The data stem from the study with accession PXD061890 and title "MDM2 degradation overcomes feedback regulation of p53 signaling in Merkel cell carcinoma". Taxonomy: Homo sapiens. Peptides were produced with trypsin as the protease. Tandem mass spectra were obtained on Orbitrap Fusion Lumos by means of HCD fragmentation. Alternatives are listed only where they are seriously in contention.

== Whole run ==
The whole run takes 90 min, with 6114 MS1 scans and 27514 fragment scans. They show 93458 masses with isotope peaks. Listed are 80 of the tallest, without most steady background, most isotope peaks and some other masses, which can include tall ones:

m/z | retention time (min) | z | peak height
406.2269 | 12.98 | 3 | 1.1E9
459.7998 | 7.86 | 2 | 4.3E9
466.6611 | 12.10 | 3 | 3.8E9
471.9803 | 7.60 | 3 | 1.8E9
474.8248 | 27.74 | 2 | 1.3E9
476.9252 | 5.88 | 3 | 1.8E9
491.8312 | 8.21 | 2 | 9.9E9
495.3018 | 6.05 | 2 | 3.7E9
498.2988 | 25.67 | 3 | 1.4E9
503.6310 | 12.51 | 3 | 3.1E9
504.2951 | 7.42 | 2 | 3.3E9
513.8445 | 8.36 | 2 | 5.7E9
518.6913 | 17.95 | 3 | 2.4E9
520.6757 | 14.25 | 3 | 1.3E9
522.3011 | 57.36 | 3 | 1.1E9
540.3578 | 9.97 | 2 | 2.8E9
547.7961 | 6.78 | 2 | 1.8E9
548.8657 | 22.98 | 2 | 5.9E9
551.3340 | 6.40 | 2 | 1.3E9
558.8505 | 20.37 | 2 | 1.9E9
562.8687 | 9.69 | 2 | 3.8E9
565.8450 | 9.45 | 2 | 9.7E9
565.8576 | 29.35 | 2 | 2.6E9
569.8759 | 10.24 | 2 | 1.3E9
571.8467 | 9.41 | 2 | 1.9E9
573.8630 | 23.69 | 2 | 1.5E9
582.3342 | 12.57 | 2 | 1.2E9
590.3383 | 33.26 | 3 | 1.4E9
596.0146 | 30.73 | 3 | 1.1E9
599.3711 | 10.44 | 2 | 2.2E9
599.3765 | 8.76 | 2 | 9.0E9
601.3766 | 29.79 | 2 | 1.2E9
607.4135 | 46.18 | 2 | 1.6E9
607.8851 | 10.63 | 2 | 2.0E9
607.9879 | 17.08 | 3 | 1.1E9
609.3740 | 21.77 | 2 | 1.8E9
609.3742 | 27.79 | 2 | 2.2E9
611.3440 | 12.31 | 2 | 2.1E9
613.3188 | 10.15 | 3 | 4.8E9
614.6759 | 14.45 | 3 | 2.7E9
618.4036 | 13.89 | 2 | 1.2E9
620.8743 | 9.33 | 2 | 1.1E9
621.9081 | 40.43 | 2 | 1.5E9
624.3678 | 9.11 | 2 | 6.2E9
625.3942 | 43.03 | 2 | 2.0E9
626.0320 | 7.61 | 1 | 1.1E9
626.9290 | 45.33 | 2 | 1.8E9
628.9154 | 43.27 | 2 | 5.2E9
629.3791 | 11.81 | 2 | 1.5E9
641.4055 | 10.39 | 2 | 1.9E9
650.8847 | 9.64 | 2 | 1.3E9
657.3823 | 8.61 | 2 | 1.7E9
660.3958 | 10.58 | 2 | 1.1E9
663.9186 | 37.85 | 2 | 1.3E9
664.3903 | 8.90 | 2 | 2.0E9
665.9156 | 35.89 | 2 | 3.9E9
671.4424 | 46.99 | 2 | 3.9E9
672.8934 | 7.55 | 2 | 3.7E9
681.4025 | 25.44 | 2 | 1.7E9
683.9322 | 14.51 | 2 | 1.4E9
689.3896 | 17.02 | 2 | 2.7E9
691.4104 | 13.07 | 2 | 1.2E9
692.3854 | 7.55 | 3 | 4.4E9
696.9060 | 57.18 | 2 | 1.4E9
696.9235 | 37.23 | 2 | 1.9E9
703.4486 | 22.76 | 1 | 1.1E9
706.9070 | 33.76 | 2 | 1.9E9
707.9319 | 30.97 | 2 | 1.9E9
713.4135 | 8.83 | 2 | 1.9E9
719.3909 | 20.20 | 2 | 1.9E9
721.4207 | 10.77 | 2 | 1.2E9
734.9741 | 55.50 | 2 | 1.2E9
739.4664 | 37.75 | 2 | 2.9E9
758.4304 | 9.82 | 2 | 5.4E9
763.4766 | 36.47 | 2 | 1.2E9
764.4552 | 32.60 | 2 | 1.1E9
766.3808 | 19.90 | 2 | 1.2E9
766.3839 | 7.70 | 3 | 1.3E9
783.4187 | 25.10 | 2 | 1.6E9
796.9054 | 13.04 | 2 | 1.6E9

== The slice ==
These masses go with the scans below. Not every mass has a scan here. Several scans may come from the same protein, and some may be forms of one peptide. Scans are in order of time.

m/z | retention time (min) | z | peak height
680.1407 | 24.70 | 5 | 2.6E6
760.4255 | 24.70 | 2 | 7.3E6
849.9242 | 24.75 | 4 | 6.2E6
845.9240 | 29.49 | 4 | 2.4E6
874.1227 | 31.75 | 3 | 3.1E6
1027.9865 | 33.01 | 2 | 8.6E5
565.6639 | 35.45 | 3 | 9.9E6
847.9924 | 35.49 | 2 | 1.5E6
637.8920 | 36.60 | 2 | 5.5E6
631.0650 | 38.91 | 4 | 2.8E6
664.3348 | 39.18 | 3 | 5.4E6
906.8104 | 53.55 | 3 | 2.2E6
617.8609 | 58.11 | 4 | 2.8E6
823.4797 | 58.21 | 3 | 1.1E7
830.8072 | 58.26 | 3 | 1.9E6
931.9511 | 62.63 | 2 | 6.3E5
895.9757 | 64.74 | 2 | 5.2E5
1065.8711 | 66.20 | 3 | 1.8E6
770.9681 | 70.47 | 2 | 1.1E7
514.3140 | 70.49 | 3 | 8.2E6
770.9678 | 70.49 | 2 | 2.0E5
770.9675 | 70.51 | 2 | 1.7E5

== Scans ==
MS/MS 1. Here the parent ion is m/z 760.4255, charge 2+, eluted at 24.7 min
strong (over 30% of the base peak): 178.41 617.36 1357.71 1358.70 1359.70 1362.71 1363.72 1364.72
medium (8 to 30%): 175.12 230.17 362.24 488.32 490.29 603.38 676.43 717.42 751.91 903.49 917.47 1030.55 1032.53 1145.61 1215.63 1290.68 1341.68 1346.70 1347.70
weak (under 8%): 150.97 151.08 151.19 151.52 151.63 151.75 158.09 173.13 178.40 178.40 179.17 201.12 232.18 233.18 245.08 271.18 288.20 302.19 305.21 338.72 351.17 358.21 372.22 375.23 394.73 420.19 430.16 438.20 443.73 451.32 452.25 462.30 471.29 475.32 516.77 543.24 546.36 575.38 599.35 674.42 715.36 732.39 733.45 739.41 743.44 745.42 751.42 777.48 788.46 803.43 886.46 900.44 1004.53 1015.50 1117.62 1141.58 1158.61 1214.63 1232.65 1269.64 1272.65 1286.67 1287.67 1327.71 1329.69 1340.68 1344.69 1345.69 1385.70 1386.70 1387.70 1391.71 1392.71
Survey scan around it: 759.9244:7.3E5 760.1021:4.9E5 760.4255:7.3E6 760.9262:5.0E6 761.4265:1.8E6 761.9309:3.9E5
Call: [+304.2071]-GQLNADEISLR 99%
Source protein: Eukaryotic translation initiation factor 4 gamma 2 (EIF4G2, P78344)
Peak annotations:
175.12: y1
288.20: y2
375.23: y3
488.32: y4
617.36: y5
732.39: y6
803.43: y7
917.47: y8
1030.55: y9
1158.61: y10
362.24: b1
490.29: b2
603.38: b3
717.42: b4
788.46: b5
903.49: b6
1032.53: b7
1145.61: b8
1232.65: b9
158.09: y1-NH3
271.18: y2-NH3
358.21: y3-NH3
471.29: y4-NH3
599.35: y5-H2O
715.36: y6-NH3
900.44: y8-NH3
1141.58: y10-NH3
886.46: b6-NH3
1015.50: b7-NH3
1214.63: b9-H2O
1327.71: b10-H2O
462.30: a2
575.38: a3
1004.53: a7
1117.62: a8
751.42: precursor-H2O++
751.91: precursor-NH3++
430.16: int(NADE)
305.21: whole tag

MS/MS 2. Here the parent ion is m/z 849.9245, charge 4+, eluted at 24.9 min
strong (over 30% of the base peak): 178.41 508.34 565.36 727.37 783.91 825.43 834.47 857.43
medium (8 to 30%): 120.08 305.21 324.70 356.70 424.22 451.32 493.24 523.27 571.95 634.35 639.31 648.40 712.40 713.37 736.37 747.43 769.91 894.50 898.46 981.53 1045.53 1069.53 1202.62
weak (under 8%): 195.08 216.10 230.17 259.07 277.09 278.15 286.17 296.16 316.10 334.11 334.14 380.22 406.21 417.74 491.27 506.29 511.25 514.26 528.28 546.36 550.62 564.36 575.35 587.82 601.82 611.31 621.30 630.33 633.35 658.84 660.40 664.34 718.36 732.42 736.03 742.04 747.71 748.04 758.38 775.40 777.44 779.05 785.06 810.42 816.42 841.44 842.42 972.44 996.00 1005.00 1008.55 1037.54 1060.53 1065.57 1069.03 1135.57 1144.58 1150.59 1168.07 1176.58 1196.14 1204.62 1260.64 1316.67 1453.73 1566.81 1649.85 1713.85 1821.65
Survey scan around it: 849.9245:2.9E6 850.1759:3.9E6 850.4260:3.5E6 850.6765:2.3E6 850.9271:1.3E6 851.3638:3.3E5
Call: [+304.2071]-SNQLFNGHGGHIM[+15.9949]PPTQSQFGEM[+15.9949]GGK[+304.2071] 99%
Source protein: Eukaryotic translation initiation factor 4 gamma 2 (EIF4G2, P78344)
Peak annotations:
451.32: y1
508.34: y2
565.36: y3
712.40: y4
356.70: y4++
841.44: y5
898.46: y6
1045.53: y7
523.27: y7++
842.42: y13++
506.29: b2
634.35: b3
747.43: b4
894.50: b5
1008.55: b6
1065.57: b7
1202.62: b8
601.82: b8++
630.33: b9++
1316.67: b10
658.84: b10++
1453.73: b11
727.37: b11++
1566.81: b12
783.91: b12++
1713.85: b13
857.43: b13++
571.95: b13+++
1005.00: b16++
1069.03: b17++
742.04: b18+++
1176.58: b19++
648.40: y4-CH4SO
324.70: y4-CH4SO++
777.44: y5-CH4SO
834.47: y6-CH4SO
981.53: y7-CH4SO
491.27: y7-CH4SO++
514.26: y7-H2O++
736.37: y11-H2O++
810.42: y13-CH4SO++
718.36: b11-H2O++
775.40: b12-NH3++
1649.85: b13-CH4SO
996.00: b16-H2O++
1060.53: b17-NH3++
1168.07: b19-NH3++
216.10: int(QS)
259.07: int(EM[+15.9949]-H2O)
277.09: int(EM[+15.9949])
278.15: int(PPT-H2O)
296.16: int(PPT)
316.10: int(GEM[+15.9949]-H2O)
334.11: int(GEM[+15.9949])
334.14: int(FGE)
424.22: int(PPTQ)
511.25: int(PPTQS)
639.31: int(PPTQSQ)
120.08: immonium F
305.21: whole tag
1069.53: b17++ isotope

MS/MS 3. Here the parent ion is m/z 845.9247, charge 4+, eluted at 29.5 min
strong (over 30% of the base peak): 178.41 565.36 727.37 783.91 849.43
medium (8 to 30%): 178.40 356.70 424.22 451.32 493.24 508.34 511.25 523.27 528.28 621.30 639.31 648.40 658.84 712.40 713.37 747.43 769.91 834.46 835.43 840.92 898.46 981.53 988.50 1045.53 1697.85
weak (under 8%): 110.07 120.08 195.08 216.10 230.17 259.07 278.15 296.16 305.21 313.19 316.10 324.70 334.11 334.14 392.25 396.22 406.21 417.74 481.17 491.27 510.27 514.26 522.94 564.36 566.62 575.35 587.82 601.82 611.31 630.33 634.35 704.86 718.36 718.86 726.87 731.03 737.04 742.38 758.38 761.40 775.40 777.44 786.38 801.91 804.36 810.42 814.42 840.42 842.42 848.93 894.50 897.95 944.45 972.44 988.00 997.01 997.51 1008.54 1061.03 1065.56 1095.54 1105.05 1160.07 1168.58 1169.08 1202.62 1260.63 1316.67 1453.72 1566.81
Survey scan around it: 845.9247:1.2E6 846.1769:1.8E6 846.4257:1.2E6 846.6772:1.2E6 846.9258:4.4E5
Against scan 2, this peptide measures about 16.00 Da lighter. Recurring here: scan 2's y2, y3, y4, y4++, y6, y7, y7++ and y13++. Moved by the same mass, divided by the ion's charge: that scan's b13 to 1697.85, b13++ to 849.43, b13+++ to 566.62, b16++ to 997.01, b17++ to 1061.03.
Call: [+304.2071]-SNQLFNGHGGHIMPPTQSQFGEM[+15.9949]GGK[+304.2071] 99%
Source protein: Eukaryotic translation initiation factor 4 gamma 2 (EIF4G2, P78344)
Peak annotations:
451.32: y1
508.34: y2
565.36: y3
712.40: y4
356.70: y4++
898.46: y6
1045.53: y7
523.27: y7++
842.42: y13++
392.25: b1
634.35: b3
747.43: b4
894.50: b5
1008.54: b6
1065.56: b7
1202.62: b8
601.82: b8++
630.33: b9++
1316.67: b10
658.84: b10++
1453.72: b11
727.37: b11++
1566.81: b12
783.91: b12++
522.94: b12+++
1697.85: b13
849.43: b13++
566.62: b13+++
897.95: b14++
997.01: b16++
1061.03: b17++
1168.58: b19++
648.40: y4-CH4SO
324.70: y4-CH4SO++
777.44: y5-CH4SO
834.46: y6-CH4SO
981.53: y7-CH4SO
491.27: y7-CH4SO++
514.26: y7-H2O++
810.42: y13-CH4SO++
718.36: b11-H2O++
718.86: b11-NH3++
775.40: b12-NH3++
840.42: b13-H2O++
840.92: b13-NH3++
988.00: b16-H2O++
988.50: b16-NH3++
1095.54: b18-H2O++
1160.07: b19-NH3++
216.10: int(QS)
278.15: int(PPT-H2O)
296.16: int(PPT)
316.10: int(GEM[+15.9949]-H2O)
334.11: int(GEM[+15.9949])
334.14: int(FGE)
424.22: int(PPTQ)
481.17: int(FGEM[+15.9949])
511.25: int(PPTQS)
639.31: int(PPTQSQ)
110.07: immonium H
120.08: immonium F
305.21: whole tag
997.51: b16++ isotope
1169.08: b19++ isotope

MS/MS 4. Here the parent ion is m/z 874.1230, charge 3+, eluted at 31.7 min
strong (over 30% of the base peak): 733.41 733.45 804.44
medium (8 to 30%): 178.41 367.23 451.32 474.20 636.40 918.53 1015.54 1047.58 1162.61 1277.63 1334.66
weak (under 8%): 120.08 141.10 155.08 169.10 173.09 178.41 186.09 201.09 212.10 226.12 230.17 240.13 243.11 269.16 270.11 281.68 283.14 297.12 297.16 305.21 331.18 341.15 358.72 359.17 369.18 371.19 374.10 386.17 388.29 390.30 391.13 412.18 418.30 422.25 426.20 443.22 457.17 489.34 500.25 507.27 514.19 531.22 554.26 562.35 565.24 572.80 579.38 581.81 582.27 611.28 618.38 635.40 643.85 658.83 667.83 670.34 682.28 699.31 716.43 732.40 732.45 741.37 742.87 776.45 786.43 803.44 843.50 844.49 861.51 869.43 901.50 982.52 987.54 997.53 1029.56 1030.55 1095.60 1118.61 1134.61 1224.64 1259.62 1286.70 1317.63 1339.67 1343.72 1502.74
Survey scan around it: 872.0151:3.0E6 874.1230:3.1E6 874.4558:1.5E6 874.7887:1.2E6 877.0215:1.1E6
Call: [+304.2071]-LAEDAPNFDGPAAEGQPGQK[+304.2071] 99%
Source protein: Eukaryotic translation initiation factor 4 gamma 2 (EIF4G2, P78344)
Peak annotations:
451.32: y1
579.38: y2
636.40: y3
733.45: y4
367.23: y4++
861.51: y5
918.53: y6
1047.58: y7
1118.61: y8
1286.70: y10
643.85: y10++
1343.72: y11
418.30: b1
489.34: b2
618.38: b3
733.41: b4
804.44: b5
901.50: b6
1015.54: b7
1162.61: b8
1277.63: b9
1334.66: b10
1502.74: b12
562.35: y2-NH3
281.68: y2-NH3++
716.43: y4-NH3
358.72: y4-NH3++
844.49: y5-NH3
1029.56: y7-H2O
1030.55: y7-NH3
786.43: b5-H2O
997.53: b7-H2O
1259.62: b9-H2O
1317.63: b10-NH3
390.30: a1
776.45: a5
987.54: a7
1134.61: a8
141.10: int(AP-CO)
155.08: int(GP)
169.10: int(AP)
173.09: int(AE-CO)
186.09: int(GQ)
201.09: int(AE)
212.10: int(PN)
226.12: int(QP)
240.13: int(PAA)
270.11: int(DGP)
283.14: int(APN)
297.16: int(GPAA)
341.15: int(DGPA)
359.17: int(PNF)
369.18: int(PAAE)
386.17: int(AEGQ)
412.18: int(EGQP)
426.20: int(PAAEG)
474.20: int(PNFD)
531.22: int(PNFDG)
554.26: int(PAAEGQ)
120.08: immonium F
305.21: whole tag

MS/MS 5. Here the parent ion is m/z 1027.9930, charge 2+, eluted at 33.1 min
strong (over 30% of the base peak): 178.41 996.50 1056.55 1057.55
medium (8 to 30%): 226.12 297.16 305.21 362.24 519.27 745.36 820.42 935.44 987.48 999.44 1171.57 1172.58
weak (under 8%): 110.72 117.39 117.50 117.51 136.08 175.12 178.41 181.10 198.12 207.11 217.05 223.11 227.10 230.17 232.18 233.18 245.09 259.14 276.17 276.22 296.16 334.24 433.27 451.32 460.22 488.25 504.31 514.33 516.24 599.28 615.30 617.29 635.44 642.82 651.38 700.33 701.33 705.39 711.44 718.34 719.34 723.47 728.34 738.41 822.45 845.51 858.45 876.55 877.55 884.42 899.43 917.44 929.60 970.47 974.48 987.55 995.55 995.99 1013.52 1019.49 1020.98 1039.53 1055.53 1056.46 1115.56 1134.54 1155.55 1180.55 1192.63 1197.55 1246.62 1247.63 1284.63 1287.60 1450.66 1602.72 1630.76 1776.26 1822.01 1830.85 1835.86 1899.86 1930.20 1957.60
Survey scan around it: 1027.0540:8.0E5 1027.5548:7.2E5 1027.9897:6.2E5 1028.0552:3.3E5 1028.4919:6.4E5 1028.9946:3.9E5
Call: [+304.2071]-GPM[+15.9949]YDDPTLPEGWTR 99%
Source protein: Methyl-CpG-binding protein 2 (MECP2, P51608)
Peak annotations:
175.12: y1
276.17: y2
519.27: y4
745.36: y6
858.45: y7
1056.55: y9
1171.57: y10
362.24: b1
884.42: b5
999.44: b6
1197.55: b8
259.14: y2-NH3
728.34: y6-NH3
705.39: b4-CH4SO
820.42: b5-CH4SO
935.44: b6-CH4SO
1246.62: b9-CH4SO
334.24: a1
995.99: precursor-CH4SO++
1019.49: precursor-NH3++
136.08: immonium Y
305.21: whole tag
1057.55: y9 isotope
1247.63: b9-CH4SO isotope

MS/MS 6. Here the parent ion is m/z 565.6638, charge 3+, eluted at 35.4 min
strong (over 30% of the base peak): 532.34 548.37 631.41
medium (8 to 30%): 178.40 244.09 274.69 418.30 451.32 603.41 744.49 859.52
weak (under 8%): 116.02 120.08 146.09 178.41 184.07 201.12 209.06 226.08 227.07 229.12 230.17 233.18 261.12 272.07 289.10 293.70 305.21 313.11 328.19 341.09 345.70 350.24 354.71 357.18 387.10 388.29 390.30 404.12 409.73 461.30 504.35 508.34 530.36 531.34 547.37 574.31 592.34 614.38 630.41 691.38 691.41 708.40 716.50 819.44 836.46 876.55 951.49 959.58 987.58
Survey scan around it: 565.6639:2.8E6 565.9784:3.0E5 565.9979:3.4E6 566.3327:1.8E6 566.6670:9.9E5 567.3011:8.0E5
Call: [+304.2071]-LNVLDQC[+57.0215]PK[+304.2071] 99%
Source protein: Eukaryotic translation initiation factor 4 gamma 2 (EIF4G2, P78344)
Peak annotations:
451.32: y1
548.37: y2
274.69: y2++
708.40: y3
354.71: y3++
836.46: y4
951.49: y5
418.30: b1
532.34: b2
631.41: b3
744.49: b4
859.52: b5
987.58: b6
530.36: y2-H2O
691.38: y3-NH3
819.44: y4-NH3
614.38: b3-NH3
390.30: a1
504.35: a2
603.41: a3
716.50: a4
959.58: a6
201.12: int(LD-CO)
229.12: int(LD)
244.09: int(DQ)
289.10: int(QC[+57.0215])
328.19: int(VLD)
357.18: int(LDQ)
404.12: int(DQC[+57.0215])
305.21: whole tag

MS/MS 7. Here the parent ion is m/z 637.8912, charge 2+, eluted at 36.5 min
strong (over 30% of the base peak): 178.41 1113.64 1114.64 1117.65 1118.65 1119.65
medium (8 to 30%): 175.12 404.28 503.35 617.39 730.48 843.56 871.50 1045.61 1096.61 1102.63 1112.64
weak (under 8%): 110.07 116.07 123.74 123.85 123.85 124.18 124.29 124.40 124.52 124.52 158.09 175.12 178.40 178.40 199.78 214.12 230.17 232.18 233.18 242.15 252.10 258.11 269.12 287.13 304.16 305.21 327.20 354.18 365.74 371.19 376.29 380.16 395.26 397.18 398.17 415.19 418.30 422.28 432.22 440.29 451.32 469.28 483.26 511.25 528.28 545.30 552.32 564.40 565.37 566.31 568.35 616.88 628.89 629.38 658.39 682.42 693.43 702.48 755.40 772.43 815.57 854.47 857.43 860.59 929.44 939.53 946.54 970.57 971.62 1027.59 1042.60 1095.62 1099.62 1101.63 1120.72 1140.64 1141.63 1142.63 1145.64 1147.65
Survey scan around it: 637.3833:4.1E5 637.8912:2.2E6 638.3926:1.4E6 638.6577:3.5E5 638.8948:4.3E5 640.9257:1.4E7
Call: [+304.2071]-VVNLLQER 99%
Source protein: Protein transport protein Sec24A (SEC24A, O95486)
Peak annotations:
175.12: y1
304.16: y2
432.22: y3
545.30: y4
658.39: y5
772.43: y6
871.50: y7
404.28: b1
503.35: b2
617.39: b3
730.48: b4
843.56: b5
971.62: b6
158.09: y1-NH3
287.13: y2-NH3
415.19: y3-NH3
528.28: y4-NH3
755.40: y6-NH3
854.47: y7-NH3
376.29: a1
702.48: a4
815.57: a5
628.89: precursor-H2O++
629.38: precursor-NH3++
327.20: int(VNL)
371.19: int(LQE)
440.29: int(VNLL)
469.28: int(NLLQ)
305.21: whole tag

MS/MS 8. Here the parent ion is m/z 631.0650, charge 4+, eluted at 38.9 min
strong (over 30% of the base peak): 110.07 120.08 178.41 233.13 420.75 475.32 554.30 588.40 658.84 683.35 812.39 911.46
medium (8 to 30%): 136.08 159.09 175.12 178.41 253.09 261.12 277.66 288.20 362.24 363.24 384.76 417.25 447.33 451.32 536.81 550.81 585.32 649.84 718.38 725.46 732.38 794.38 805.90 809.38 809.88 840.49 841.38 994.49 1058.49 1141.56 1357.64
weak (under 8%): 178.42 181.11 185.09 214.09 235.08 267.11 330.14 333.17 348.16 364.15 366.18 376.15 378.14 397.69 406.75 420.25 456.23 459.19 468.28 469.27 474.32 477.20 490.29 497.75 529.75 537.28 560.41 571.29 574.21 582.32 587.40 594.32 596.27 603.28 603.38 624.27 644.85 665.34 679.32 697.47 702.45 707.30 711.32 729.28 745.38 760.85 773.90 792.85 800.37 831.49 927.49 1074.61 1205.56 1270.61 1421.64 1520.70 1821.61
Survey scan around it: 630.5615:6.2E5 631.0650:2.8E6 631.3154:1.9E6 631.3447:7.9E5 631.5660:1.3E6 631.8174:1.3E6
Call: [+304.2071]-GIIHDPYSEFM[+15.9949]VEEHELR 99%
Source protein: Gamma-tubulin complex component 2 (TUBGCP2, Q9BSJ2)
Peak annotations:
175.12: y1
288.20: y2
417.25: y3
554.30: y4
277.66: y4++
683.35: y5
812.39: y6
911.46: y7
456.23: y7++
1058.49: y8
529.75: y8++
1205.56: y9
603.28: y9++
1421.64: y11
711.32: y11++
792.85: y12++
841.38: y13++
362.24: b1
475.32: b2
588.40: b3
725.46: b4
363.24: b4++
840.49: b5
420.75: b5++
469.27: b6++
550.81: b7++
594.32: b8++
658.84: b9++
732.38: b10++
805.90: b11++
537.28: y4-NH3
665.34: y5-H2O
333.17: y5-H2O++
794.38: y6-H2O
397.69: y6-H2O++
994.49: y8-CH4SO
497.75: y8-CH4SO++
1141.56: y9-CH4SO
571.29: y9-CH4SO++
1270.61: y10-CH4SO
1357.64: y11-CH4SO
679.32: y11-CH4SO++
1520.70: y12-CH4SO
760.85: y12-CH4SO++
809.38: y13-CH4SO++
585.32: b8-H2O++
649.84: b9-H2O++
447.33: a2
560.41: a3
697.47: a4
233.13: int(PY-CO)
253.09: int(HD)
261.12: int(PY)
267.11: int(EH)
330.14: int(PYS-H2O)
348.16: int(PYS)
364.15: int(SEF)
366.18: int(IHD)
376.15: int(DPY)
477.20: int(PYSE)
624.27: int(PYSEF)
110.07: immonium H
120.08: immonium F
136.08: immonium Y
809.88: y13-CH4SO++ isotope

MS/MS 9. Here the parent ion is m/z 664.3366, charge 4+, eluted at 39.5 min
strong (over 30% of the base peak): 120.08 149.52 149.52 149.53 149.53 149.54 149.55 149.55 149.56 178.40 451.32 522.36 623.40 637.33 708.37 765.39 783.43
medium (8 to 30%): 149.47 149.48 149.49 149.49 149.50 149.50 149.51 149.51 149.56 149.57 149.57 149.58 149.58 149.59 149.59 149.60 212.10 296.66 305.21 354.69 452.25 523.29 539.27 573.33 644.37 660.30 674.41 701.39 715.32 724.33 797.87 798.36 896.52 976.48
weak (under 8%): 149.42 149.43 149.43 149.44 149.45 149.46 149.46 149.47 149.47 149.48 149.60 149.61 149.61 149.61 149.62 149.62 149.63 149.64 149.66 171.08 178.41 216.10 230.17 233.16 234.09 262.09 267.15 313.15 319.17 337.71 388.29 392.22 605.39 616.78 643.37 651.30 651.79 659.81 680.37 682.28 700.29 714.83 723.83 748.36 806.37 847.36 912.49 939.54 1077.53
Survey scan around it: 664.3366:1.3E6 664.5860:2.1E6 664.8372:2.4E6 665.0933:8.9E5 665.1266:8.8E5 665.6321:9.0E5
Call: no peptide assigned

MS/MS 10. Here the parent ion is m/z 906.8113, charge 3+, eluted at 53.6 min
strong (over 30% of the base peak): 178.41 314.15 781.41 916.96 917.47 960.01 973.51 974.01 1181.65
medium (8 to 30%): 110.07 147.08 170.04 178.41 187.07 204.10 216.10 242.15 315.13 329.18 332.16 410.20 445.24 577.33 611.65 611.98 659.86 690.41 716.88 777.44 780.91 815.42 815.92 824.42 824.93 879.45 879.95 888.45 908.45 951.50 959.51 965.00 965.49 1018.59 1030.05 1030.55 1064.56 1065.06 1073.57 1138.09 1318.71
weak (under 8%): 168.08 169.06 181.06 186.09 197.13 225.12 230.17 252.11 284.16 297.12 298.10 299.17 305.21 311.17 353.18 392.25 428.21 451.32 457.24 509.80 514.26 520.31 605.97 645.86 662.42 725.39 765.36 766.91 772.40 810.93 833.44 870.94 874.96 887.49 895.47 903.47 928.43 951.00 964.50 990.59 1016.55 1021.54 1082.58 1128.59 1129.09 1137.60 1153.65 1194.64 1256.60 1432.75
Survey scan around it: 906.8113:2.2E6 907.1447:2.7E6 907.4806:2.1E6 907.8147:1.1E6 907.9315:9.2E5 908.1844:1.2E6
Call: [+304.2071]-SQGLSQLYHNQSQGLLSQLQGQ 99%
Source protein: Eukaryotic translation initiation factor 4 gamma 2 (EIF4G2, P78344)
Peak annotations:
147.08: y1
204.10: y2
332.16: y3
445.24: y4
392.25: b1
520.31: b2
577.33: b3
690.41: b4
777.44: b5
1018.59: b7
1181.65: b8
1318.71: b9
659.86: b9++
1432.75: b10
716.88: b10++
780.91: b11++
824.42: b12++
888.45: b13++
916.96: b14++
973.51: b15++
1030.05: b16++
1073.57: b17++
1137.60: b18++
186.09: y2-H2O
187.07: y2-NH3
314.15: y3-H2O
315.13: y3-NH3
428.21: y4-NH3
887.49: b6-H2O
772.40: b11-NH3++
815.42: b12-H2O++
879.45: b13-H2O++
879.95: b13-NH3++
908.45: b14-NH3++
964.50: b15-H2O++
965.00: b15-NH3++
1021.54: b16-NH3++
1064.56: b17-H2O++
1065.06: b17-NH3++
1128.59: b18-H2O++
1129.09: b18-NH3++
662.42: a4
990.59: a7
1153.65: a8
216.10: int(SQ)
242.15: int(QL)
252.11: int(HN)
299.17: int(QGL)
311.17: int(LSQ-H2O)
329.18: int(LSQ)
457.24: int(SQLQ)
110.07: immonium H
305.21: whole tag
781.41: b11++ isotope
815.92: b12-H2O++ isotope
824.93: b12++ isotope
917.47: b14++ isotope
965.49: b15-NH3++ isotope
974.01: b15++ isotope
1030.55: b16++ isotope

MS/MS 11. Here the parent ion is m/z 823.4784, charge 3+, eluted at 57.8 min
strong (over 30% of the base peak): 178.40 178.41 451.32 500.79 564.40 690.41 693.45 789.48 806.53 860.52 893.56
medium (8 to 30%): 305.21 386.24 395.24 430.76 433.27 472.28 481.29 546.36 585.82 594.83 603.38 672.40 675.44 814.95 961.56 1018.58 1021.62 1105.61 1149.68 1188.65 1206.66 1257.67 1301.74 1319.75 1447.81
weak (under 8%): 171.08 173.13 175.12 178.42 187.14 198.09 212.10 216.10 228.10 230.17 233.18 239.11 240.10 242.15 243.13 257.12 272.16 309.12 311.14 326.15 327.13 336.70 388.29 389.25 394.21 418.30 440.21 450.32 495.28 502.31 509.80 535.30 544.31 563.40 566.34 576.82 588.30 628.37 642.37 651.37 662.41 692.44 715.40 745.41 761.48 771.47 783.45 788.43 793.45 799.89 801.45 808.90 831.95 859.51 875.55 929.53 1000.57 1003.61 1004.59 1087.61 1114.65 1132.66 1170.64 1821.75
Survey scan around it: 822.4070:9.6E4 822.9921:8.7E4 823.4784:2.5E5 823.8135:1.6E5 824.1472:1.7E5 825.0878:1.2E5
Call: [+304.2071]-QLGSVATGSTLQQSLELK[+304.2071] 99%
Source protein: Gamma-tubulin complex component 2 (TUBGCP2, Q9BSJ2)
Peak annotations:
451.32: y1
564.40: y2
693.45: y3
806.53: y4
893.56: y5
1021.62: y6
1149.68: y7
433.27: b1
546.36: b2
603.38: b3
690.41: b4
789.48: b5
860.52: b6
961.56: b7
1018.58: b8
1105.61: b9
1206.66: b10
1319.75: b11
1447.81: b12
675.44: y3-H2O
875.55: y5-H2O
1003.61: y6-H2O
1004.59: y6-NH3
502.31: y6-H2O++
1132.66: y7-NH3
566.34: y7-H2O++
672.40: b4-H2O
771.47: b5-H2O
1000.57: b8-H2O
1087.61: b9-H2O
1188.65: b10-H2O
1301.74: b11-H2O
662.41: a4
761.48: a5
198.09: int(QS-H2O)
216.10: int(QS)
242.15: int(LQ)
243.13: int(LE)
257.12: int(QQ)
272.16: int(VAT)
305.21: whole tag

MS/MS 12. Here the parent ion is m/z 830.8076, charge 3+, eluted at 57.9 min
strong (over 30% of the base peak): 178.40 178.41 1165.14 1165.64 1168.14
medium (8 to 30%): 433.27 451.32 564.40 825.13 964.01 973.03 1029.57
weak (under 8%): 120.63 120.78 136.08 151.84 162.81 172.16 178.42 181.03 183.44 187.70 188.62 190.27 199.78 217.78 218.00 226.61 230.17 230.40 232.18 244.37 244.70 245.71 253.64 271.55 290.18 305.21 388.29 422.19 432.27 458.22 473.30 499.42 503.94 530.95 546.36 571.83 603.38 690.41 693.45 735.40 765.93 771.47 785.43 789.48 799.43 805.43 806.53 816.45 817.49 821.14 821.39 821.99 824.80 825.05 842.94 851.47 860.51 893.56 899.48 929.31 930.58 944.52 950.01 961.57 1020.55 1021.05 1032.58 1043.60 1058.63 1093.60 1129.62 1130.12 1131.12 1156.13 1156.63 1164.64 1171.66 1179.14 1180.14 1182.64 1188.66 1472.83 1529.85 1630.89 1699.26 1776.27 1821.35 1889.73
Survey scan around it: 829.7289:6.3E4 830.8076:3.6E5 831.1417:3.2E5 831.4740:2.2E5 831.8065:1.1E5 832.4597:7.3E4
Call: no peptide assigned

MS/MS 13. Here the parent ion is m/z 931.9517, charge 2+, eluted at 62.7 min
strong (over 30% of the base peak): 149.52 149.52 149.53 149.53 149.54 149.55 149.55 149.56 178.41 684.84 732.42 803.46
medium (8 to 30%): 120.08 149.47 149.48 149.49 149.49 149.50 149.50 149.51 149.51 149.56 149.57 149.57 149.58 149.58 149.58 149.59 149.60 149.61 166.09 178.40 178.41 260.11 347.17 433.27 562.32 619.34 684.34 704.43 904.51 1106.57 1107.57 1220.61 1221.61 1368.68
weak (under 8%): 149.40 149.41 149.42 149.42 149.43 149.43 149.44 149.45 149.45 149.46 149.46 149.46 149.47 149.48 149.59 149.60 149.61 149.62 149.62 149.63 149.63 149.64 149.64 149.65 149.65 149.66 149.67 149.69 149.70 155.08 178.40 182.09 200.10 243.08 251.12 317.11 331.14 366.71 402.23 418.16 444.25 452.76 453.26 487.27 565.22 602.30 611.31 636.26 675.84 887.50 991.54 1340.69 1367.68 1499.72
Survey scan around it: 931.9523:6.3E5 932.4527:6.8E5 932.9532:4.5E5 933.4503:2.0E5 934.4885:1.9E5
Call: [+304.2071]-QEGIATSDNFMQAF 99%
Source protein: Eukaryotic translation initiation factor 4 gamma 2 (EIF4G2, P78344)
Peak annotations:
166.09: y1
433.27: b1
562.32: b2
619.34: b3
732.42: b4
803.46: b5
904.51: b6
991.54: b7
1106.57: b8
1220.61: b9
1367.68: b10
347.17: y3-H2O
704.43: a4
120.08: immonium F
1107.57: b8 isotope

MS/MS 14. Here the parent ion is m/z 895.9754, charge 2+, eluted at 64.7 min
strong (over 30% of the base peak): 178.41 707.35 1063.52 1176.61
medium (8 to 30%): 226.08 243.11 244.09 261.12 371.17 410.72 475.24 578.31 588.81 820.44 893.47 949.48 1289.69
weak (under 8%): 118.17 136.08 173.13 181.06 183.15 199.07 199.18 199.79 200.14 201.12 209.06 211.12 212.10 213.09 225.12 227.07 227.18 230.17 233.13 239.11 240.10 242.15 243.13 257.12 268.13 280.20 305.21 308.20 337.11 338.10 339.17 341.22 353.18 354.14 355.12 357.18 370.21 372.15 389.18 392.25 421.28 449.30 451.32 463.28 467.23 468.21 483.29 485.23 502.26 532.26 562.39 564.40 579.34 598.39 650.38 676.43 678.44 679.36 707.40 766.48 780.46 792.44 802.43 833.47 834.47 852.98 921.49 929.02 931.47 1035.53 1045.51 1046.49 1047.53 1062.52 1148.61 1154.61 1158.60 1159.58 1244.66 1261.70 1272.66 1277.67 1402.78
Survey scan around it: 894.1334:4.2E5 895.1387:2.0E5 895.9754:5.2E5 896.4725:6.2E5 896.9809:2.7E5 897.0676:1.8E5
Call: [+304.2071]-SADELENLILQQN 99%
Source protein: Nucleolar protein 4 (NOL4, O94818) (or a close relative)
Peak annotations:
261.12: y2
389.18: y3
502.26: y4
392.25: b1
463.28: b2
578.31: b3
707.35: b4
820.44: b5
949.48: b6
1063.52: b7
1176.61: b8
1289.69: b9
1402.78: b10
243.11: y2-H2O
244.09: y2-NH3
371.17: y3-H2O
372.15: y3-NH3
485.23: y4-NH3
802.43: b5-H2O
931.47: b6-H2O
1045.51: b7-H2O
1046.49: b7-NH3
1158.60: b8-H2O
1159.58: b8-NH3
1272.66: b9-NH3
679.36: a4
792.44: a5
921.49: a6
1035.53: a7
1148.61: a8
1261.70: a9
199.18: int(LI-CO)
225.12: int(EL-H2O)
227.18: int(LI)
242.15: int(LQ)
243.13: int(EL)
257.12: int(QQ)
339.17: int(LEN-H2O)
341.22: int(NLI)
357.18: int(LEN)
370.21: int(LQQ)
483.29: int(ILQQ)
305.21: whole tag

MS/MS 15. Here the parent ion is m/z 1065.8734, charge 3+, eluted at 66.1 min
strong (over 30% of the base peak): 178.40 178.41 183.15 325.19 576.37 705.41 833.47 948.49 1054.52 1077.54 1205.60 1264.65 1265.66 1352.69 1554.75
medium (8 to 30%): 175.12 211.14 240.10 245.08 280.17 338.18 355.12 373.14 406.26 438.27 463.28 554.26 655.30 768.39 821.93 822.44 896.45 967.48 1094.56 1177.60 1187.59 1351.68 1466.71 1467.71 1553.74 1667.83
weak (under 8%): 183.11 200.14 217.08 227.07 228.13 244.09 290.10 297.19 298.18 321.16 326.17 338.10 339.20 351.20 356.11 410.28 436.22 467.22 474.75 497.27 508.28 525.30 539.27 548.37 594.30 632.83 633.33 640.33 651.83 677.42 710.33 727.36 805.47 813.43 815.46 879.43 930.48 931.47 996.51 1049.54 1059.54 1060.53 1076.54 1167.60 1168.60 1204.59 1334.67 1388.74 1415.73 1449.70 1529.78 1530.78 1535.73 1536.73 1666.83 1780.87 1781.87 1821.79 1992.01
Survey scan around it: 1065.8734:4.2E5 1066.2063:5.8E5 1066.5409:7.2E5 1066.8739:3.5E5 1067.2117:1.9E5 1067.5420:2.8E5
Call: [+304.2071]-TGLEQDEQPLNLSDSPLSAQLTSEYR 99%
Source protein: Nucleolar protein 4 (NOL4, O94818)
Peak annotations:
175.12: y1
338.18: y2
467.22: y3
554.26: y4
655.30: y5
768.39: y6
896.45: y7
967.48: y8
1054.52: y9
1167.60: y10
1264.65: y11
632.83: y11++
1351.68: y12
1466.71: y13
1553.74: y14
1666.83: y15
1780.87: y16
406.26: b1
463.28: b2
576.37: b3
705.41: b4
833.47: b5
948.49: b6
1077.54: b7
1205.60: b8
1415.73: b10
1529.78: b11
321.16: y2-NH3
879.43: y7-NH3
1535.73: y14-H2O
815.46: b5-H2O
930.48: b6-H2O
931.47: b6-NH3
1059.54: b7-H2O
1187.59: b8-H2O
548.37: a3
677.42: a4
805.47: a5
1049.54: a7
1177.60: a8
183.15: int(PL-CO)
200.14: int(LN-CO)
211.14: int(PL)
217.08: int(SE)
227.07: int(DE-H2O)
228.13: int(LN)
244.09: int(QD)
245.08: int(DE)
280.17: int(SPL-H2O)
290.10: int(SDS)
298.18: int(SPL)
325.19: int(PLN)
339.20: int(QPL)
355.12: int(EQD-H2O)
373.14: int(EQD)
438.27: int(PLNL)
497.27: int(PLSAQ)
525.30: int(PLNLS)
640.33: int(PLNLSD)
1168.60: y10 isotope
1265.66: y11 isotope
1352.69: y12 isotope
1467.71: y13 isotope
1530.78: b11 isotope
1554.75: y14 isotope
1667.83: y15 isotope

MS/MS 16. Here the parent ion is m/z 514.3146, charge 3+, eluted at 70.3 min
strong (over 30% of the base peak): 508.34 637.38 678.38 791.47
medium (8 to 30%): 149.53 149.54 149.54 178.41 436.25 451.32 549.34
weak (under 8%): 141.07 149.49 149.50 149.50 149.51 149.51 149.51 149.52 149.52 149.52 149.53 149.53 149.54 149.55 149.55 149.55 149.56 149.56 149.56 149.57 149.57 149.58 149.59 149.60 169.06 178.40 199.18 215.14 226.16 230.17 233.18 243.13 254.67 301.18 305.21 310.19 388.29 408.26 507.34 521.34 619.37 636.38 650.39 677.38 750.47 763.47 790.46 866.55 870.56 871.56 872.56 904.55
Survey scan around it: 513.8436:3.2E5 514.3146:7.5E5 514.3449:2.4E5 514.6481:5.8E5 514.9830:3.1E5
Call: [+304.2071]-MLEILEGK[+304.2071] 99%
Source protein: Eukaryotic translation initiation factor 4 gamma 2 (EIF4G2, P78344)
Peak annotations:
451.32: y1
226.16: y1++
508.34: y2
254.67: y2++
637.38: y3
750.47: y4
436.25: b1
549.34: b2
678.38: b3
791.47: b4
904.55: b5
619.37: y3-H2O
310.19: y3-H2O++
408.26: a1
521.34: a2
650.39: a3
763.47: a4
215.14: int(LE-CO)
243.13: int(LE)
305.21: whole tag

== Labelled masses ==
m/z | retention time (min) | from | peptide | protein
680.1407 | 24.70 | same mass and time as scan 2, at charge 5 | [+304.2071]-SNQLFNGHGGHIM[+15.9949]PPTQSQFGEM[+15.9949]GGK[+304.2071] | EIF4G2
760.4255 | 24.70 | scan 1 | [+304.2071]-GQLNADEISLR | EIF4G2
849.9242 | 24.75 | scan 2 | [+304.2071]-SNQLFNGHGGHIM[+15.9949]PPTQSQFGEM[+15.9949]GGK[+304.2071] | EIF4G2
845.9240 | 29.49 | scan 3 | [+304.2071]-SNQLFNGHGGHIMPPTQSQFGEM[+15.9949]GGK[+304.2071] | EIF4G2
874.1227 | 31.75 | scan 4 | [+304.2071]-LAEDAPNFDGPAAEGQPGQK[+304.2071] | EIF4G2
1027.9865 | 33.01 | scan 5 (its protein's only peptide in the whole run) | [+304.2071]-GPM[+15.9949]YDDPTLPEGWTR | MECP2 (rests on one peptide)
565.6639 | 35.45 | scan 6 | [+304.2071]-LNVLDQC[+57.0215]PK[+304.2071] | EIF4G2
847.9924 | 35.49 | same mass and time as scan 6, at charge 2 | [+304.2071]-LNVLDQC[+57.0215]PK[+304.2071] | EIF4G2
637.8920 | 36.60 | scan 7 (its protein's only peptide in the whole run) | [+304.2071]-VVNLLQER | SEC24A (rests on one peptide)
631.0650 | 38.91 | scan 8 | [+304.2071]-GIIHDPYSEFM[+15.9949]VEEHELR | TUBGCP2
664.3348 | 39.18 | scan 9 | no label | -
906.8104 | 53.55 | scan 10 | [+304.2071]-SQGLSQLYHNQSQGLLSQLQGQ | EIF4G2
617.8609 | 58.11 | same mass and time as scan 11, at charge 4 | [+304.2071]-QLGSVATGSTLQQSLELK[+304.2071] | TUBGCP2
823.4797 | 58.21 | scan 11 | [+304.2071]-QLGSVATGSTLQQSLELK[+304.2071] | TUBGCP2
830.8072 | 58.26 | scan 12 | no label | -
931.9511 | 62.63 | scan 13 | [+304.2071]-QEGIATSDNFMQAF | EIF4G2
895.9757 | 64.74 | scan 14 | [+304.2071]-SADELENLILQQN | NOL4 (or a close relative)
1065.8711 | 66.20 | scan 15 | [+304.2071]-TGLEQDEQPLNLSDSPLSAQLTSEYR | NOL4
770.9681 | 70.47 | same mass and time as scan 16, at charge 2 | [+304.2071]-MLEILEGK[+304.2071] | EIF4G2
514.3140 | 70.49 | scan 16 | [+304.2071]-MLEILEGK[+304.2071] | EIF4G2
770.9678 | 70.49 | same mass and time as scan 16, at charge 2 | [+304.2071]-MLEILEGK[+304.2071] | EIF4G2
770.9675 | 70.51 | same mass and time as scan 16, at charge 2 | [+304.2071]-MLEILEGK[+304.2071] | EIF4G2

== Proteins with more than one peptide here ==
- Scans 1, 2, 3, 4, 6, 10, 13 and 16: 7 peptides of Eukaryotic translation initiation factor 4 gamma 2 (EIF4G2, P78344). These scans cover residues 139-158, 403-428, 432-453, 465-475, 609-631 and 715-722 of its 907 residues.
- Scans 8 and 11: 2 peptides of Gamma-tubulin complex component 2 (TUBGCP2, Q9BSJ2). These scans cover residues 140-157 and 398-415 of its 902 residues.
- Scans 14 and 15: 2 peptides of Nucleolar protein 4 (NOL4, O94818). These scans cover residues 295-320 and 626-638 of its 638 residues. 1 of the peptides could also come from a close relative.